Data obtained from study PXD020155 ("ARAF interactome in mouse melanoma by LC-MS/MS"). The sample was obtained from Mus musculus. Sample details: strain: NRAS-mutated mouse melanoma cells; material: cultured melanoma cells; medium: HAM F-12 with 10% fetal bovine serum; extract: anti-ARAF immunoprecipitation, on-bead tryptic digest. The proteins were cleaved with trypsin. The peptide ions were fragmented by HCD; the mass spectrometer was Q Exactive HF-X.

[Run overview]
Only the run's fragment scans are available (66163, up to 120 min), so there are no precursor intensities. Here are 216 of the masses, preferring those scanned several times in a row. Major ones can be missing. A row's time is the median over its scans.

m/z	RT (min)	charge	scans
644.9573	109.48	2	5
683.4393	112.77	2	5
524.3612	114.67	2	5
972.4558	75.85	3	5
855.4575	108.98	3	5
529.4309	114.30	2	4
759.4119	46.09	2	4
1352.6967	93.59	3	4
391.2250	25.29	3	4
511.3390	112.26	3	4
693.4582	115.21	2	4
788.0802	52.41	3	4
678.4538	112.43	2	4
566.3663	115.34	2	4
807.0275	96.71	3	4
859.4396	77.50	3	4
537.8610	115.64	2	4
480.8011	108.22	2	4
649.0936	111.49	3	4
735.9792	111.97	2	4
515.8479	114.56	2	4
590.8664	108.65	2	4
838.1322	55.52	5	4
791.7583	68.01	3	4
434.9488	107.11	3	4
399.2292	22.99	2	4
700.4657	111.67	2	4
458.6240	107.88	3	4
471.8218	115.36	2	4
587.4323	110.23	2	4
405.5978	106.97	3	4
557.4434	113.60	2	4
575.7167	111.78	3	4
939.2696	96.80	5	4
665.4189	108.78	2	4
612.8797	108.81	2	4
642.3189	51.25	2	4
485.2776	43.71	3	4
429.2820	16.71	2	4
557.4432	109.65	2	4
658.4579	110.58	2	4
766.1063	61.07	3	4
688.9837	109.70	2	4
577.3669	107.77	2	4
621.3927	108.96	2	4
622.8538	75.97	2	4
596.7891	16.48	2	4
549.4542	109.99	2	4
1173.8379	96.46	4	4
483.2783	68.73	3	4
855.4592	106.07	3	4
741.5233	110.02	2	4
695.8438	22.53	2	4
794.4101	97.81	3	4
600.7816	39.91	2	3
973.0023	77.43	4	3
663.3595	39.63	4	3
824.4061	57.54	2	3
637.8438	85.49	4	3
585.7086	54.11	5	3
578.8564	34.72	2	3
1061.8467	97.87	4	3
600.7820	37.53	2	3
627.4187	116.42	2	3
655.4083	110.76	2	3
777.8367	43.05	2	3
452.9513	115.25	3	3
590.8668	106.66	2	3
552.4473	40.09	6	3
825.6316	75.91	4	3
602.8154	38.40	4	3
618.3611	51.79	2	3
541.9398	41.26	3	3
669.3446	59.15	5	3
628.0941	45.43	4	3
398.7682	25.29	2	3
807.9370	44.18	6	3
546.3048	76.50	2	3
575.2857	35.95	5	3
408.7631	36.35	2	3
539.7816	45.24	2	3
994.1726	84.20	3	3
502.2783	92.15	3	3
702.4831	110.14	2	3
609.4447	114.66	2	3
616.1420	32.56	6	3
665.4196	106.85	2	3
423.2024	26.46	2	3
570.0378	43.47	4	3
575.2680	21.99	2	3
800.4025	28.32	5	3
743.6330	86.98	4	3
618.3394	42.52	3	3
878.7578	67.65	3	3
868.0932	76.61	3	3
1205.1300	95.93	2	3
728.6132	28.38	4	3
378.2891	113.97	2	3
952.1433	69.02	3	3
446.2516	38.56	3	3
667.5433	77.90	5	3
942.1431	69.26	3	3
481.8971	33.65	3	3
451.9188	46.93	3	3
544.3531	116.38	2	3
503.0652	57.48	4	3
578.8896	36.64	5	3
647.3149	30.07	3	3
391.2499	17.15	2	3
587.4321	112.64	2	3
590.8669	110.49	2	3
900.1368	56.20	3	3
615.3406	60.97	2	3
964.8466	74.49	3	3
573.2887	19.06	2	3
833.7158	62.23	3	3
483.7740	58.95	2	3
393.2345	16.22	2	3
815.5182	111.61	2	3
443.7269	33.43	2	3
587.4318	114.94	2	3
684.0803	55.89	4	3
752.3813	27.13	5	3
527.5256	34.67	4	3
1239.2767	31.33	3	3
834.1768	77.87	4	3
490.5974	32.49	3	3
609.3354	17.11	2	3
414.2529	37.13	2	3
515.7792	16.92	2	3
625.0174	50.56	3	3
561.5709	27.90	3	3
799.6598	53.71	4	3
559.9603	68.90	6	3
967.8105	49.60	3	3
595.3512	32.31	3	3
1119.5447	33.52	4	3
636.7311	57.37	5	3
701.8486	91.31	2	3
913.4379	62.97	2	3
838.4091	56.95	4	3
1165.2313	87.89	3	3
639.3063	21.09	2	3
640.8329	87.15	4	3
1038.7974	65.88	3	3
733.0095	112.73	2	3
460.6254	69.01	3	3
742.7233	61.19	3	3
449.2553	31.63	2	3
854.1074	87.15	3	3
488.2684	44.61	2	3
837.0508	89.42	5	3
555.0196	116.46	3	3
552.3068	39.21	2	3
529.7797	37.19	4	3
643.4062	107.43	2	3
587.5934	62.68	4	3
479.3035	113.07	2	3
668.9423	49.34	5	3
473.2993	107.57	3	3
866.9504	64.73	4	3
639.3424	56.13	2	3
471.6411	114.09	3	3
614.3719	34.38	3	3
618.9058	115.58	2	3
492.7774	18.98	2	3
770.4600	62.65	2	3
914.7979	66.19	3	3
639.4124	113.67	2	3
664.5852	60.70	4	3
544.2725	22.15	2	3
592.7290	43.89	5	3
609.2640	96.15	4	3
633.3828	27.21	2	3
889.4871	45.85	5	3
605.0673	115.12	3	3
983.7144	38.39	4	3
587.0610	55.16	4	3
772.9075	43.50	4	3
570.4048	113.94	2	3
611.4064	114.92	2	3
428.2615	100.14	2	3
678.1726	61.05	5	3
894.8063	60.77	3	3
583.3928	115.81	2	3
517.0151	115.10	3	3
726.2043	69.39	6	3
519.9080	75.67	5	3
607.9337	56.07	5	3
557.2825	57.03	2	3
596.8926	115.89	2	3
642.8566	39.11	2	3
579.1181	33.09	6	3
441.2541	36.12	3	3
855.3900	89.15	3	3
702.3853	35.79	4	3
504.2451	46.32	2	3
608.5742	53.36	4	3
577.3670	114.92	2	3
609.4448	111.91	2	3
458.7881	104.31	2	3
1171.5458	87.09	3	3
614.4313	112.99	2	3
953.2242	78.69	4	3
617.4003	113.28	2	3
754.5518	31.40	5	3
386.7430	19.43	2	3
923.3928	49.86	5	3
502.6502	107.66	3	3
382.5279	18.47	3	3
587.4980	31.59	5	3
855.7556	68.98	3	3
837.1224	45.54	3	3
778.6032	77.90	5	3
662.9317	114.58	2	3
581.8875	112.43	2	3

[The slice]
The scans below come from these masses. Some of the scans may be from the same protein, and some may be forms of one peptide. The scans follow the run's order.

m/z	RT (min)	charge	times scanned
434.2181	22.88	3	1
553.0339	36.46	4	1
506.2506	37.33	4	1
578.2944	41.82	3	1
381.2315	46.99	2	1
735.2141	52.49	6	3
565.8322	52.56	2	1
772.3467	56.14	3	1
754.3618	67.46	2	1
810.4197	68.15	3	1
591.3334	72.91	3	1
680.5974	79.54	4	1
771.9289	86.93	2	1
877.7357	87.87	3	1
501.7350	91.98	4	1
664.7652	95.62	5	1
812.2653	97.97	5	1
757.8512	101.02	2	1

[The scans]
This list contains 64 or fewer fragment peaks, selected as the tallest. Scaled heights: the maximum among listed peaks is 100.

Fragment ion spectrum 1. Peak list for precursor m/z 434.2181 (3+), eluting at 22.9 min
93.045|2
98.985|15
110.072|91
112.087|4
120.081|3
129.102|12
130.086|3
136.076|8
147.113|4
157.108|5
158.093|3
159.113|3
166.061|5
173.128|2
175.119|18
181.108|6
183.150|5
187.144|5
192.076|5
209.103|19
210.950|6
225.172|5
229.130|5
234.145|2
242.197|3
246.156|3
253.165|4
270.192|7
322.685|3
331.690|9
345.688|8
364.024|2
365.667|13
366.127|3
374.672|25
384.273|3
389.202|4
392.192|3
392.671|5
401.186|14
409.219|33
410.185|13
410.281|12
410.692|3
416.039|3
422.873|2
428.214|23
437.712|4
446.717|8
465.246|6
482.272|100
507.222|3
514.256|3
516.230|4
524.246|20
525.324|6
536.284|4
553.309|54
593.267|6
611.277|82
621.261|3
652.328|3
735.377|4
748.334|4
Rank 1: RLPDAHSDYAR
Certainty: secure
Assignments:
b(4) 482.272
H immonium 110.072
y(5) 611.277
b(5) 553.309
y(3) 409.219
y(6)^2+ 374.672
precursor-18^3+ 428.214
y(4) 524.246
internal AH 209.103
y(1) 175.119
y(7)-18^2+ 401.186
y(6)-18^2+ 365.667
b(8)^2+ 446.717
b(6)^2+ 345.688
Y immonium 136.076
b(2) 270.192
b(4)-17 465.246
internal AH-28 181.108
y(5)-18 593.267
y(1)-18 157.108
y(2)-17 229.130
b(8)-18^2+ 437.712
y(9)^2+ 516.230
R-17 immonium 112.087
b(7)^2+ 389.202
y(6) 748.334
b(2)-17 253.165
b(5)-17 536.284
y(1)-17 158.093
y(2) 246.156
y(4)-17 507.222
y(3)-17 392.192
internal SDY 366.127
a(2) 242.197

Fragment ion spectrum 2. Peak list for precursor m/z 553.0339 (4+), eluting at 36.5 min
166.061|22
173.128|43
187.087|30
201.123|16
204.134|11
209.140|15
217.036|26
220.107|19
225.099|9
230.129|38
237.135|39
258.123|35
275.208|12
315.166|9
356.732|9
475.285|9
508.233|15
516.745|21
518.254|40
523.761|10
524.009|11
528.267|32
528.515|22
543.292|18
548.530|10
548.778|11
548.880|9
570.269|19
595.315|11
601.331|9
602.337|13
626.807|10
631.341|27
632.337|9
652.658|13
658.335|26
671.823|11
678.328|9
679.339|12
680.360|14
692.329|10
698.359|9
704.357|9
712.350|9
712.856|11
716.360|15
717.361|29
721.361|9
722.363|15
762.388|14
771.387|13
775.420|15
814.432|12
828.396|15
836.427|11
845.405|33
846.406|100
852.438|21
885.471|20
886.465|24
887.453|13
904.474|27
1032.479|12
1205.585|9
Rank 1: VHSNTFQDRLGVSHLGEQGK
Certainty: probable
Assignments:
y(5) 518.254
b(2) 237.135
y(19)^4+ 528.267
y(6) 631.341
y(18)^3+ 658.335
y(16)^2+ 886.465
y(19)^4+ 13C 528.515
a(2) 209.140
y(14)^2+ 762.388
precursor-17^4+ 548.778
y(2) 204.134
b(13)-17^2+ 712.856
precursor-18^4+ 548.530
b(13)-18^2+ 712.350
y(3)-17 315.166
b(13)^2+ 721.361
y(12)-17^2+ 632.337
y(13)^2+ 698.359

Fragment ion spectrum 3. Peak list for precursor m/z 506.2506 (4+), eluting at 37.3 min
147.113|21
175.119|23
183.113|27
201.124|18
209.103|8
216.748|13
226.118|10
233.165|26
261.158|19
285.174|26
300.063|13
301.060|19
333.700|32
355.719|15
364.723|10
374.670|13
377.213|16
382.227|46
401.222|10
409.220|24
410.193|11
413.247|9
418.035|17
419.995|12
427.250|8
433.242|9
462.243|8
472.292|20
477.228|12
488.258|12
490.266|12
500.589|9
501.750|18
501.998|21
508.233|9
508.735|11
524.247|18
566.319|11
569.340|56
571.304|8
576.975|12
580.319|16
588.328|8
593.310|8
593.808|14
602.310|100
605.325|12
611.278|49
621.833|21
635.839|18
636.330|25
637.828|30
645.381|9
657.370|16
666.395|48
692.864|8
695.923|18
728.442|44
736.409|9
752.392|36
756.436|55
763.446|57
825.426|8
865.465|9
Compared with scan 1, this peptide measures about 721.34 Da heavier. Recurring here: that scan's y(1), y(3), y(4), y(5) and y(6)^2+.
Rank 1: SSLDYRRLPDAHSDYAR
Certainty: probable
Assignments:
b(10)^2+ 602.310
y(5) 611.278
b(11)^2+ 637.828
y(3) 409.220
y(1) 175.119
precursor-17^4+ 501.998
precursor-18^4+ 501.750
y(4) 524.247
y(6)^2+ 374.670
y(7)^2+ 410.193
b(10)-18^2+ 593.310

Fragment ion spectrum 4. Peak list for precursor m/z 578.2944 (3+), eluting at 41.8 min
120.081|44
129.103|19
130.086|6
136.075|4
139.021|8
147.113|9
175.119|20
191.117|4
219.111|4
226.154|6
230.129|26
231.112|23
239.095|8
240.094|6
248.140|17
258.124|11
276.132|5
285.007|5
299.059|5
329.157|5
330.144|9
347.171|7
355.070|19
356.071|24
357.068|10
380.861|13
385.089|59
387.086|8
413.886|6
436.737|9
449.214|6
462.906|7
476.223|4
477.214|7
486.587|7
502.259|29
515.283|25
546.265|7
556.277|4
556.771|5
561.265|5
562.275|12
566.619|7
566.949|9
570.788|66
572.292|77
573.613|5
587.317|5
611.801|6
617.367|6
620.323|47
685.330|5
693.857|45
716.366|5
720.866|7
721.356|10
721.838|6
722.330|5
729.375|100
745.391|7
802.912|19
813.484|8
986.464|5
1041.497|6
Rank 1: QFAFVHMRENAGAVR
Certainty: secure
Assignments:
y(13)^2+ 729.375
precursor-18^3+ 572.292
y(10)^2+ 570.788
y(11)^2+ 620.323
y(12)^2+ 693.857
F immonium 120.081
y(9)^2+ 502.259
y(1) 175.119
y(14)^2+ 802.912
a(2) 248.140
y(10)-17^2+ 562.275
b(2)-18 258.124
b(3)-17 330.144
y(8)^2+ 436.737
y(13)-17^2+ 720.866
b(4)-17 477.214
y(12)^3+ 462.906
b(3) 347.171
y(13)^3+ 486.587
b(13)-17^2+ 721.838
b(2) 276.132
b(3)-18 329.157
y(7) 716.366
internal FA 219.111
internal FA-28 191.117

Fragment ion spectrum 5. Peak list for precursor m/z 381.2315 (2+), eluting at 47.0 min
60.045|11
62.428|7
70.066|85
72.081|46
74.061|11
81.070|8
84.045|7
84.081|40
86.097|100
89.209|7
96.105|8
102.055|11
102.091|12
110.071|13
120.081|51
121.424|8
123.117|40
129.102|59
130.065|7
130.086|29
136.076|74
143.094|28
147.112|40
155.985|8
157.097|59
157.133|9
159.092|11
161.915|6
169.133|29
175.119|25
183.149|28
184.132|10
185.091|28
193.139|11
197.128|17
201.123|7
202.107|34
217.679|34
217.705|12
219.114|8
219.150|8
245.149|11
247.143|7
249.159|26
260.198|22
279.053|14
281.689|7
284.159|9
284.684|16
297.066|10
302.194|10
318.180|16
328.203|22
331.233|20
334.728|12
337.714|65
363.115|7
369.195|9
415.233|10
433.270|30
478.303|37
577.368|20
Rank 1: SPVFALK
Certainty: secure
Assignments:
L/I immonium 86.097
P immonium 70.066
y(6)^2+ 337.714
a(2) 157.097
y(1)-18 129.102
F immonium 120.081
V immonium 72.081
y(1) 147.112
K-17 immonium 84.081
y(4) 478.303
internal PV-28 169.133
y(1)-17 130.086
b(2) 185.091
y(2) 260.198
y(5) 577.368
y(3) 331.233
internal PV 197.128
internal VFA 318.180
a(1) 60.045
internal PVFA 415.233
b(3) 284.159
internal VF-28 219.150
internal FA 219.114
internal VF 247.143

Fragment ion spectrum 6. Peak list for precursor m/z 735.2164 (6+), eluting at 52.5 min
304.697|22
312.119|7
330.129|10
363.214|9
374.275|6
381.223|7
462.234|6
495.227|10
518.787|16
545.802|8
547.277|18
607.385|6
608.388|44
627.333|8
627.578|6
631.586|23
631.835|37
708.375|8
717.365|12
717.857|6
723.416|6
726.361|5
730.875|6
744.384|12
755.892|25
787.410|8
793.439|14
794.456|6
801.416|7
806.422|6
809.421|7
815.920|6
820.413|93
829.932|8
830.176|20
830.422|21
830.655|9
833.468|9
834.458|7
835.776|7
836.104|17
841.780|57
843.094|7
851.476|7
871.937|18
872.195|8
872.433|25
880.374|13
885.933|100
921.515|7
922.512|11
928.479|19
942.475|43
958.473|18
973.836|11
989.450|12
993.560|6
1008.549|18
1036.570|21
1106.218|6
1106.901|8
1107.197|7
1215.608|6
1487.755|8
Rank 1: unidentified

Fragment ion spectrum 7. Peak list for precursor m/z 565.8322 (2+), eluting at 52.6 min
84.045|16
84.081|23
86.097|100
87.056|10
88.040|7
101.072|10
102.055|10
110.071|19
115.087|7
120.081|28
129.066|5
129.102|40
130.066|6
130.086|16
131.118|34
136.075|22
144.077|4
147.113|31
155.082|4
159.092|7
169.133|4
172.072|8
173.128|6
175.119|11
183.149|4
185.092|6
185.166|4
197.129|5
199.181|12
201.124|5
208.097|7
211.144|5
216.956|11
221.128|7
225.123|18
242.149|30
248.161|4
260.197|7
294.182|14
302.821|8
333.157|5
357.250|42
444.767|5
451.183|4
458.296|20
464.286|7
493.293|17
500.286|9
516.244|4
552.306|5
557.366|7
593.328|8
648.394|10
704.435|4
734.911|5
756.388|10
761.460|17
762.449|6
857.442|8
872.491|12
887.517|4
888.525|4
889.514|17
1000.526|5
Rank 1: LQQGFVTPLK
Certainty: secure
Assignments:
L/I immonium 86.097
y(3) 357.250
y(1)-18 129.102
y(1) 147.113
b(2) 242.149
F immonium 120.081
K-17 immonium 84.081
y(4) 458.296
b(2)-17 225.123
y(7) 761.460
y(8) 889.514
y(1)-17 130.086
Q-17 immonium 84.045
y(8)-17 872.491
Q immonium 101.072
y(9)-18^2+ 500.286
y(5) 557.366
y(2) 260.197
internal VT-28 173.128
internal VT 201.124
internal QGF 333.157
internal PL 211.144
y(6) 704.435
internal PL-28 183.149
Likely co-fragmented peptide: NGTTYEGIFK, charge 2, m/z 565.28; its peaks: b(2) 172.072, y(2) 294.182, y(4) 464.286, y(5) 593.328, y(6) 756.388, y(7) 857.442

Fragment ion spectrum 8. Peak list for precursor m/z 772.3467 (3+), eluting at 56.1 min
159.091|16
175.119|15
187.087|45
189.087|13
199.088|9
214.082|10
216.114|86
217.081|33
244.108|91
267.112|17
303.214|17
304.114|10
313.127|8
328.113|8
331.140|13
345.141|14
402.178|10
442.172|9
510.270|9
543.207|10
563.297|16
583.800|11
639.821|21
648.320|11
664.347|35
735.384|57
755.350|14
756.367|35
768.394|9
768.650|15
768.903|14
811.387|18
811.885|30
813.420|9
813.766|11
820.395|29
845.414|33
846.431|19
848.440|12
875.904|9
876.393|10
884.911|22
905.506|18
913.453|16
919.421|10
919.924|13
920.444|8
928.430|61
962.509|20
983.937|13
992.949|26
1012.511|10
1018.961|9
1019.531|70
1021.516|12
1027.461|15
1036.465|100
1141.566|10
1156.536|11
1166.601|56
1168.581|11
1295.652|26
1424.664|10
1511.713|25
Rank 1: GWSESEQSEEFGGGIATMERK
Certainty: secure
Assignments:
y(19)^2+ 1036.465
b(2) 244.108
a(2) 216.114
y(10) 1019.531
y(17)^2+ 928.430
y(6) 735.384
y(11) 1166.601
y(5) 664.347
y(14)^2+ 756.367
internal SE 217.081
y(15)-17^2+ 811.885
y(15)^2+ 820.395
y(12) 1295.652
y(18)^2+ 992.949
y(14) 1511.713
y(16)^2+ 884.911
y(9) 962.509
y(15)-18^2+ 811.387
y(2) 303.214
y(4) 563.297
W immonium 159.091
y(19)-18^2+ 1027.461
internal SEQ 345.141
internal SE-28 189.087
y(17)-17^2+ 919.924
y(18)-18^2+ 983.937
b(3) 331.140
y(12)^2+ 648.320
y(11)^2+ 583.800
y(16)-17^2+ 876.393
internal SES 304.114
y(17)-18^2+ 919.421
b(4)-18 442.172
y(10)^2+ 510.270
y(16)-18^2+ 875.904
b(3)-18 313.127

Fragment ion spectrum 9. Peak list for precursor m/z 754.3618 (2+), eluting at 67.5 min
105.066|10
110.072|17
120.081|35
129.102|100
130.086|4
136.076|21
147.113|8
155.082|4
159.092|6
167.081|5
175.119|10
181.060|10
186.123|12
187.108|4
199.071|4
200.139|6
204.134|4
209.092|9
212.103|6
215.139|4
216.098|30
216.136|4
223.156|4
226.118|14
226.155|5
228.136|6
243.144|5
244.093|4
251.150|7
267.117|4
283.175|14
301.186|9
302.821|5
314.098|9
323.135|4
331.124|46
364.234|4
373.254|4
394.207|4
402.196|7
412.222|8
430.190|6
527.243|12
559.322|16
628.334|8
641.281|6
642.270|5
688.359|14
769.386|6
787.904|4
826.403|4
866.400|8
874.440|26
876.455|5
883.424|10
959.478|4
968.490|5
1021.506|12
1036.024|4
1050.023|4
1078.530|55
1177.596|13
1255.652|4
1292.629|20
Rank 1: SQDVGFWEGEVVR
Certainty: secure
Assignments:
y(9) 1078.530
b(3) 331.124
F immonium 120.081
b(2) 216.098
y(7) 874.440
y(11) 1292.629
y(5) 559.322
y(6) 688.359
y(10) 1177.596
y(8) 1021.506
y(1) 175.119
b(3)-17 314.098
a(4) 402.196
b(4) 430.190
W immonium 159.092
b(2)-17 199.071
internal QD 244.093
y(3) 373.254

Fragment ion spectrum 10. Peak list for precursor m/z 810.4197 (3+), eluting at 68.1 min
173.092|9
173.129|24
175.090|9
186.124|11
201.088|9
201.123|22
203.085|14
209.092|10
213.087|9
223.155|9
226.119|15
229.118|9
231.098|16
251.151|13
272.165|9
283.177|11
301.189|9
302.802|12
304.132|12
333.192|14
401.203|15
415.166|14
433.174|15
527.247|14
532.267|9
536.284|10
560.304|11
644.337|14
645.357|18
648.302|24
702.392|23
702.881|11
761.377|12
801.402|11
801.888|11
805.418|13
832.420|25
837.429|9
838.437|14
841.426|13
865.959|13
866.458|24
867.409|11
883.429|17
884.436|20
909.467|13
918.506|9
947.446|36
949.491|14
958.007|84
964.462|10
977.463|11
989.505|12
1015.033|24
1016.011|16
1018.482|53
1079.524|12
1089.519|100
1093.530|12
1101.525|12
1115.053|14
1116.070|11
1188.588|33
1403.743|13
Rank 1: SLAENPSGSLVQEPFQLATERR
Certainty: probable
Assignments:
y(17)^2+ 958.007
a(2) 173.129
y(18)^2+ 1015.033
y(15)^2+ 13C 866.458
b(2) 201.123
b(4) 401.203
y(17)-17^2+ 949.491
y(20)^2+ 1115.053
y(16)^2+ 909.467
y(15)^2+ 865.959
b(3) 272.165
Likely co-fragmented peptide: MATEVAADALGEEWK, charge 2, m/z 810.88; its peaks: b(2) 203.085, b(3) 304.132, y(2) 333.192, b(4) 433.174, y(5) 648.302, y(6) 761.377, y(7) 832.420, y(8) 947.446, y(9) 1018.482, y(10) 1089.519, y(11) 1188.588

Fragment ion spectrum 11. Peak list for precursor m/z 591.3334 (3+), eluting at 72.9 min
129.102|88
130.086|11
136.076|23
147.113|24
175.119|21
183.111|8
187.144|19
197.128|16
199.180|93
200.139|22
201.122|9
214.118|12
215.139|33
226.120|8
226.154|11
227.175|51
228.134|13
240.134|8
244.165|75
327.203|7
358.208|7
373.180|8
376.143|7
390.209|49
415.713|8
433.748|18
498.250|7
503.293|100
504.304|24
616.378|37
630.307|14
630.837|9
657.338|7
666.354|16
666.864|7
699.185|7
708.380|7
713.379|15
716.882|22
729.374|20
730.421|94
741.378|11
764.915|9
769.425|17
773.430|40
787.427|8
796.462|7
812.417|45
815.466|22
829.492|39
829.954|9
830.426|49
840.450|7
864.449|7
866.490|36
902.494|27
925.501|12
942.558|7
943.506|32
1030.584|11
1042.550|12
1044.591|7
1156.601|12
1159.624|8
Rank 1: TKGVDEVTIVNILTNR
Certainty: secure
Assignments:
y(4) 503.293
y(6) 730.421
b(8) 830.426
y(3) 390.209
b(8)-18 812.417
y(7) 829.492
y(5) 616.378
b(9) 943.506
y(1) 175.119
b(7) 729.374
b(6) 630.307
b(11) 1156.601
b(9)-18 925.501
b(8)^2+ 415.713
y(3)-17 373.180
y(8) 942.558
internal IVN 327.203

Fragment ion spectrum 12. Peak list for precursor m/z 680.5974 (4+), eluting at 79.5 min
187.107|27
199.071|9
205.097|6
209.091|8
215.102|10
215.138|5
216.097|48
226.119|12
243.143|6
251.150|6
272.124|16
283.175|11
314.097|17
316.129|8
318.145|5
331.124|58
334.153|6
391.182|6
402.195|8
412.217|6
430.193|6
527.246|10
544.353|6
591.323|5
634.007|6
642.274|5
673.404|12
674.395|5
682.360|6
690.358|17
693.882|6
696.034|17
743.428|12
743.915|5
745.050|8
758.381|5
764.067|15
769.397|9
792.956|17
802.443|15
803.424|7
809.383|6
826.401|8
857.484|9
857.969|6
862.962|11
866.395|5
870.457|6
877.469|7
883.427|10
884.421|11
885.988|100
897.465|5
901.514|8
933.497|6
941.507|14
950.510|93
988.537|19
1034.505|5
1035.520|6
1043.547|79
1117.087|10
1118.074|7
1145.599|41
Compared with scan 9, this peptide measures about 1211.65 Da heavier. The peaks in common include that scan's b(2), b(3) and b(4).
Rank 1: SQDVGFWEGEVVRELSVEEQIKR
Certainty: secure
Assignments:
y(15)^2+ 885.988
y(16)^2+ 950.510
y(17)^2+ 1043.547
b(3) 331.124
b(2) 216.097
y(19)^2+ 1145.599
internal SV 187.107
y(8) 988.537
y(17)^3+ 696.034
b(3)-17 314.097
y(13)^2+ 792.956
internal DVG 272.124
y(6) 802.443
y(19)^3+ 764.067
y(16)-18^2+ 941.507
y(12)^2+ 743.428
y(5) 673.404
y(18)^2+ 1117.087
internal DV 215.102
y(14)^2+ 857.484
b(2)-17 199.071
a(4) 402.195
y(7) 901.514
internal WE 316.129
y(18)^3+ 745.050
y(15)-17^2+ 877.469
b(4) 430.193
y(4) 544.353
y(11)^2+ 693.882
internal FW 334.153
internal GF 205.097
y(16)^3+ 634.007

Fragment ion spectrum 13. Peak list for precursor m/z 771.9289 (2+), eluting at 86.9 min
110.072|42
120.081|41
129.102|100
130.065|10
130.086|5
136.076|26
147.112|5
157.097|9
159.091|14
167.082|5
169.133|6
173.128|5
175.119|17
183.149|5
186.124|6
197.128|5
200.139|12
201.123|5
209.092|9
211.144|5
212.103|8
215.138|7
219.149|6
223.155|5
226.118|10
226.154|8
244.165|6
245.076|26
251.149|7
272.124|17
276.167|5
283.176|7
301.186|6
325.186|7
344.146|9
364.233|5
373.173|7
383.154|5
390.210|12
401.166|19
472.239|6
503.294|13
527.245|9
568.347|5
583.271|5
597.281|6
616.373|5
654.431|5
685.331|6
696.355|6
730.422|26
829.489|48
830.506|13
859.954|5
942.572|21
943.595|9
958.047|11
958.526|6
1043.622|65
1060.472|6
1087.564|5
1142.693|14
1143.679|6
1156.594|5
Against scan 11, this peptide measures about 229.14 Da lighter. Shared peaks include that scan's y(1), y(3), y(4), y(5), y(6), y(7) and y(8). Shifted by that mass: that scan's b(6) to 401.166 (b(4) here).
Rank 1: GVDEVTIVNILTNR
Certainty: secure
Assignments:
a(2) 129.102
y(9) 1043.622
y(7) 829.489
y(6) 730.422
internal DE 245.076
y(8) 942.572
b(4) 401.166
b(3) 272.124
y(1) 175.119
y(10) 1142.693
y(4) 503.294
y(3) 390.210
internal VDE 344.146
b(2) 157.097
a(4) 373.173
internal TI 215.138
b(7)-18 696.355
internal VT-28 173.128
internal VT 201.123
b(4)-18 383.154
internal TI-18 197.128
y(5) 616.373
b(6)-18 583.271

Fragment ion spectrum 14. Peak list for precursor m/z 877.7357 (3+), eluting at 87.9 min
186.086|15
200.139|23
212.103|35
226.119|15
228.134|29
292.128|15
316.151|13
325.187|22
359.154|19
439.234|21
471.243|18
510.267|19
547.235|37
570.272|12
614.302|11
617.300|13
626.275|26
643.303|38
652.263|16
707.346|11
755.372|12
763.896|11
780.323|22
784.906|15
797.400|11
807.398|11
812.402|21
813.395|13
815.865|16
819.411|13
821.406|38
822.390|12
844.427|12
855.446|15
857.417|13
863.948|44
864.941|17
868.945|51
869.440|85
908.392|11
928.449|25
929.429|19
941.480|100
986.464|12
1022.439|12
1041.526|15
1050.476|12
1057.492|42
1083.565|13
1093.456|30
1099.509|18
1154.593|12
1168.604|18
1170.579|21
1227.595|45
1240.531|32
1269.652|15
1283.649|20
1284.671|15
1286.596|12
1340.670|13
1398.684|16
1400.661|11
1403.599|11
Rank 1: none found

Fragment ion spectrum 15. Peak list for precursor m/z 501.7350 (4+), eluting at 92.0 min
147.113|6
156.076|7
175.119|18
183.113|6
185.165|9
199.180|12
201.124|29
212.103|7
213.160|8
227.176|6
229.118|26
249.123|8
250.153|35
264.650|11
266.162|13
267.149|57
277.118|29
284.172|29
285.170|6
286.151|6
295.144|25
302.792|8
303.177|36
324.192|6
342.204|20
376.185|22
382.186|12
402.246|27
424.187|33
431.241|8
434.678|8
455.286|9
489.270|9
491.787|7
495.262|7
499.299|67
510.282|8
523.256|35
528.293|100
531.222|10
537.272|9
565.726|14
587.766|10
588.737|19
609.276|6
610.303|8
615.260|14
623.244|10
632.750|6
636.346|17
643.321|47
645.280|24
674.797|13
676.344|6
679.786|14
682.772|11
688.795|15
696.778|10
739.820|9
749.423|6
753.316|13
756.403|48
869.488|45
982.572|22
Rank 1: [-17.0265]-QKEQQEYMEAQEKSHK
Certainty: probable
Assignments:
y(4) 499.299
y(2)-17 267.149
y(6) 756.403
y(4)^2+ 250.153
y(2) 284.172
b(11)^2+ 688.795
b(11)-18^2+ 679.786
y(2)-18 266.162
b(12)^2+ 753.316
b(4)^2+ 249.123
y(1) 147.113
Likely co-fragmented peptide: FFEVILIDPFHK, charge 3, m/z 502.28; its peaks: b(2) 295.144, b(3) 424.187, y(3) 431.241, b(4) 523.256, y(4) 528.293, y(5) 643.321, b(6) 749.423, y(7) 869.488, y(8) 982.572

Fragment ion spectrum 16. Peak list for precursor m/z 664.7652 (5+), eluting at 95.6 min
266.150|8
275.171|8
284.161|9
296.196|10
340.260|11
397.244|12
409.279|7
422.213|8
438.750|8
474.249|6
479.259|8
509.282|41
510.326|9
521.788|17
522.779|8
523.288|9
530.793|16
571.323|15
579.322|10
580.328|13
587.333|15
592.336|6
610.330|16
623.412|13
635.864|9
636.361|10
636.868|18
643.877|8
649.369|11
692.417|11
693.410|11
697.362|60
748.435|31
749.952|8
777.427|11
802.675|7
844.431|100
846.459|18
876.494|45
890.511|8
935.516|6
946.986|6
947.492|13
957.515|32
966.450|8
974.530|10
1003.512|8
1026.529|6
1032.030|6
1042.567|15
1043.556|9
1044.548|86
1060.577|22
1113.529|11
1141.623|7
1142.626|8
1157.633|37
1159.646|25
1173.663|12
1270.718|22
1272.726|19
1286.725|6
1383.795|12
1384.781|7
Rank 1: IDLGVHVDGFIANVAHTFVIGVAQGTQVTGRK
Certainty: uncertain
Assignments:
y(9)-17 957.515
b(12)-18^2+ 610.330
y(13)-17^2+ 649.369
y(9) 974.530
y(10)^2+ 523.288
b(19)^2+ 1003.512
y(9)-17^2+ 479.259
y(12)-18^2+ 592.336
y(18)^2+ 935.516

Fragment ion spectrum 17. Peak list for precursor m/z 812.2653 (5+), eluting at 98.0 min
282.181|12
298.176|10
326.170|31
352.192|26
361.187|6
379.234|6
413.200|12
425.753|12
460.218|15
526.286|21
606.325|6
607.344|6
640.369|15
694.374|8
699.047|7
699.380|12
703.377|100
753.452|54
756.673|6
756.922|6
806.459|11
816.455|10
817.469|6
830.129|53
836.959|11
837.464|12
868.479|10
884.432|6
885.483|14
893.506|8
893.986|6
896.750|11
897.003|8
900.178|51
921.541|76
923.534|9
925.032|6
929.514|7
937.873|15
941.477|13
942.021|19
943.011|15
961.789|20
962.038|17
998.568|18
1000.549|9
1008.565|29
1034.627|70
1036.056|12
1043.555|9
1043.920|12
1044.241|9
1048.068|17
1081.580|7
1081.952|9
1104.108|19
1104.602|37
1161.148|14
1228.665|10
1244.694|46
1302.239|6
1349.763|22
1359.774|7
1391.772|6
Rank 1: KVPTDVLPALPDIPLPAIHANYRPLPSLELIPSFQPK
Certainty: probable
Assignments:
y(6) 703.377
b(9) 921.541
b(10) 1034.627
b(7) 753.452
y(22)^3+ 830.129
y(24)^3+ 900.178
y(22)^2+ 1244.694
y(19)^2+ 13C 1104.602
internal LPD 326.170
y(27)^3+ 1008.565
y(6)^2+ 352.192
y(24)^2+ 1349.763
internal PTDVL 526.286
y(19)^2+ 1104.108
b(6) 640.369
y(25)^3+ 937.873
internal PSFQ 460.218
b(8)^2+ 425.753
internal LPA 282.181
y(7) 816.455
internal VPT 298.176
b(13) 1359.774
internal PALPDI 607.344
y(5) 606.325
b(26)-17^2+ 1391.772
internal PALP 379.234

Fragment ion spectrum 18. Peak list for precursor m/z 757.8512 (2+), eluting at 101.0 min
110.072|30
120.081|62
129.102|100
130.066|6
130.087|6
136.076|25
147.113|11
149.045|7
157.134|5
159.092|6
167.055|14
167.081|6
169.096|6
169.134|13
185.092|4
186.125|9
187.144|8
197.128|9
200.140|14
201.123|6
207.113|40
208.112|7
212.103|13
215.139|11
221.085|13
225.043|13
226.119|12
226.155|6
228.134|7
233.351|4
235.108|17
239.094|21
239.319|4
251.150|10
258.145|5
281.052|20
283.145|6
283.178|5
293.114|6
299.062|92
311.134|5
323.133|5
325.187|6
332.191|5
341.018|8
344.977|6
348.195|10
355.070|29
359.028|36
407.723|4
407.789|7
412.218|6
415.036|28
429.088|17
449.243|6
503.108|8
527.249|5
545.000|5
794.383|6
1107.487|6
Rank 1: unknown

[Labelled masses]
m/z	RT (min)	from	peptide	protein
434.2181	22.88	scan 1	RLPDAHSDYAR	Rbm14
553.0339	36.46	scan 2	VHSNTFQDRLGVSHLGEQGK	Eloa
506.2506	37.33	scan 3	SSLDYRRLPDAHSDYAR	Rbm14
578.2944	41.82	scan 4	QFAFVHMRENAGAVR	Rbm14
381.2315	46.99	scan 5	SPVFALK	Tpx2
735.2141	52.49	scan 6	unknown	-
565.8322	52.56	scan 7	LQQGFVTPLK	Tpx2
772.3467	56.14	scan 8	GWSESEQSEEFGGGIATMERK	Lima1
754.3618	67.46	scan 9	SQDVGFWEGEVVR	Lima1
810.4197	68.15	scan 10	SLAENPSGSLVQEPFQLATERR	Tpx2
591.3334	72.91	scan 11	TKGVDEVTIVNILTNR	Anxa2
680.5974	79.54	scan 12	SQDVGFWEGEVVRELSVEEQIKR	Lima1
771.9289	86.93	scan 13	GVDEVTIVNILTNR	Anxa2
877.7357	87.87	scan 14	unknown	-
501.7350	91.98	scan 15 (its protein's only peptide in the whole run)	[-17.0265]-QKEQQEYMEAQEKSHK	Gbp6 (rests on one peptide)
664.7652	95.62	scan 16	IDLGVHVDGFIANVAHTFVIGVAQGTQVTGRK (uncertain)	Pa2g4, if the peptide is right
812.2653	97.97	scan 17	KVPTDVLPALPDIPLPAIHANYRPLPSLELIPSFQPK	Eloa
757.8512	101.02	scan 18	unknown	-

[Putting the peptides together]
- Scans 1, 3 and 4: 3 peptides of RNA-binding protein 14 (Rbm14, Q8C2Q3). These scans cover residues 36-50 and 631-647 of its 669 residues.
- Scans 2 and 17: 2 peptides of Elongin-A (Eloa, Q8CB77). These scans cover residues 212-231 and 473-509 of its 773 residues.
- Scans 5, 7 and 10: 3 peptides of Targeting protein for Xklp2 (Tpx2, A2APB8). These scans cover residues 66-75, 486-492 and 645-666 of its 745 residues.
- Scans 8, 9 and 12: 3 peptides of LIM domain and actin-binding protein 1 (Lima1, Q9ERG0). These scans cover residues 613-633 and 720-742 of its 753 residues.
- Scans 11 and 13: 2 peptides of Annexin A2 (Anxa2, P07356). These scans cover residues 48-63 of its 339 residues.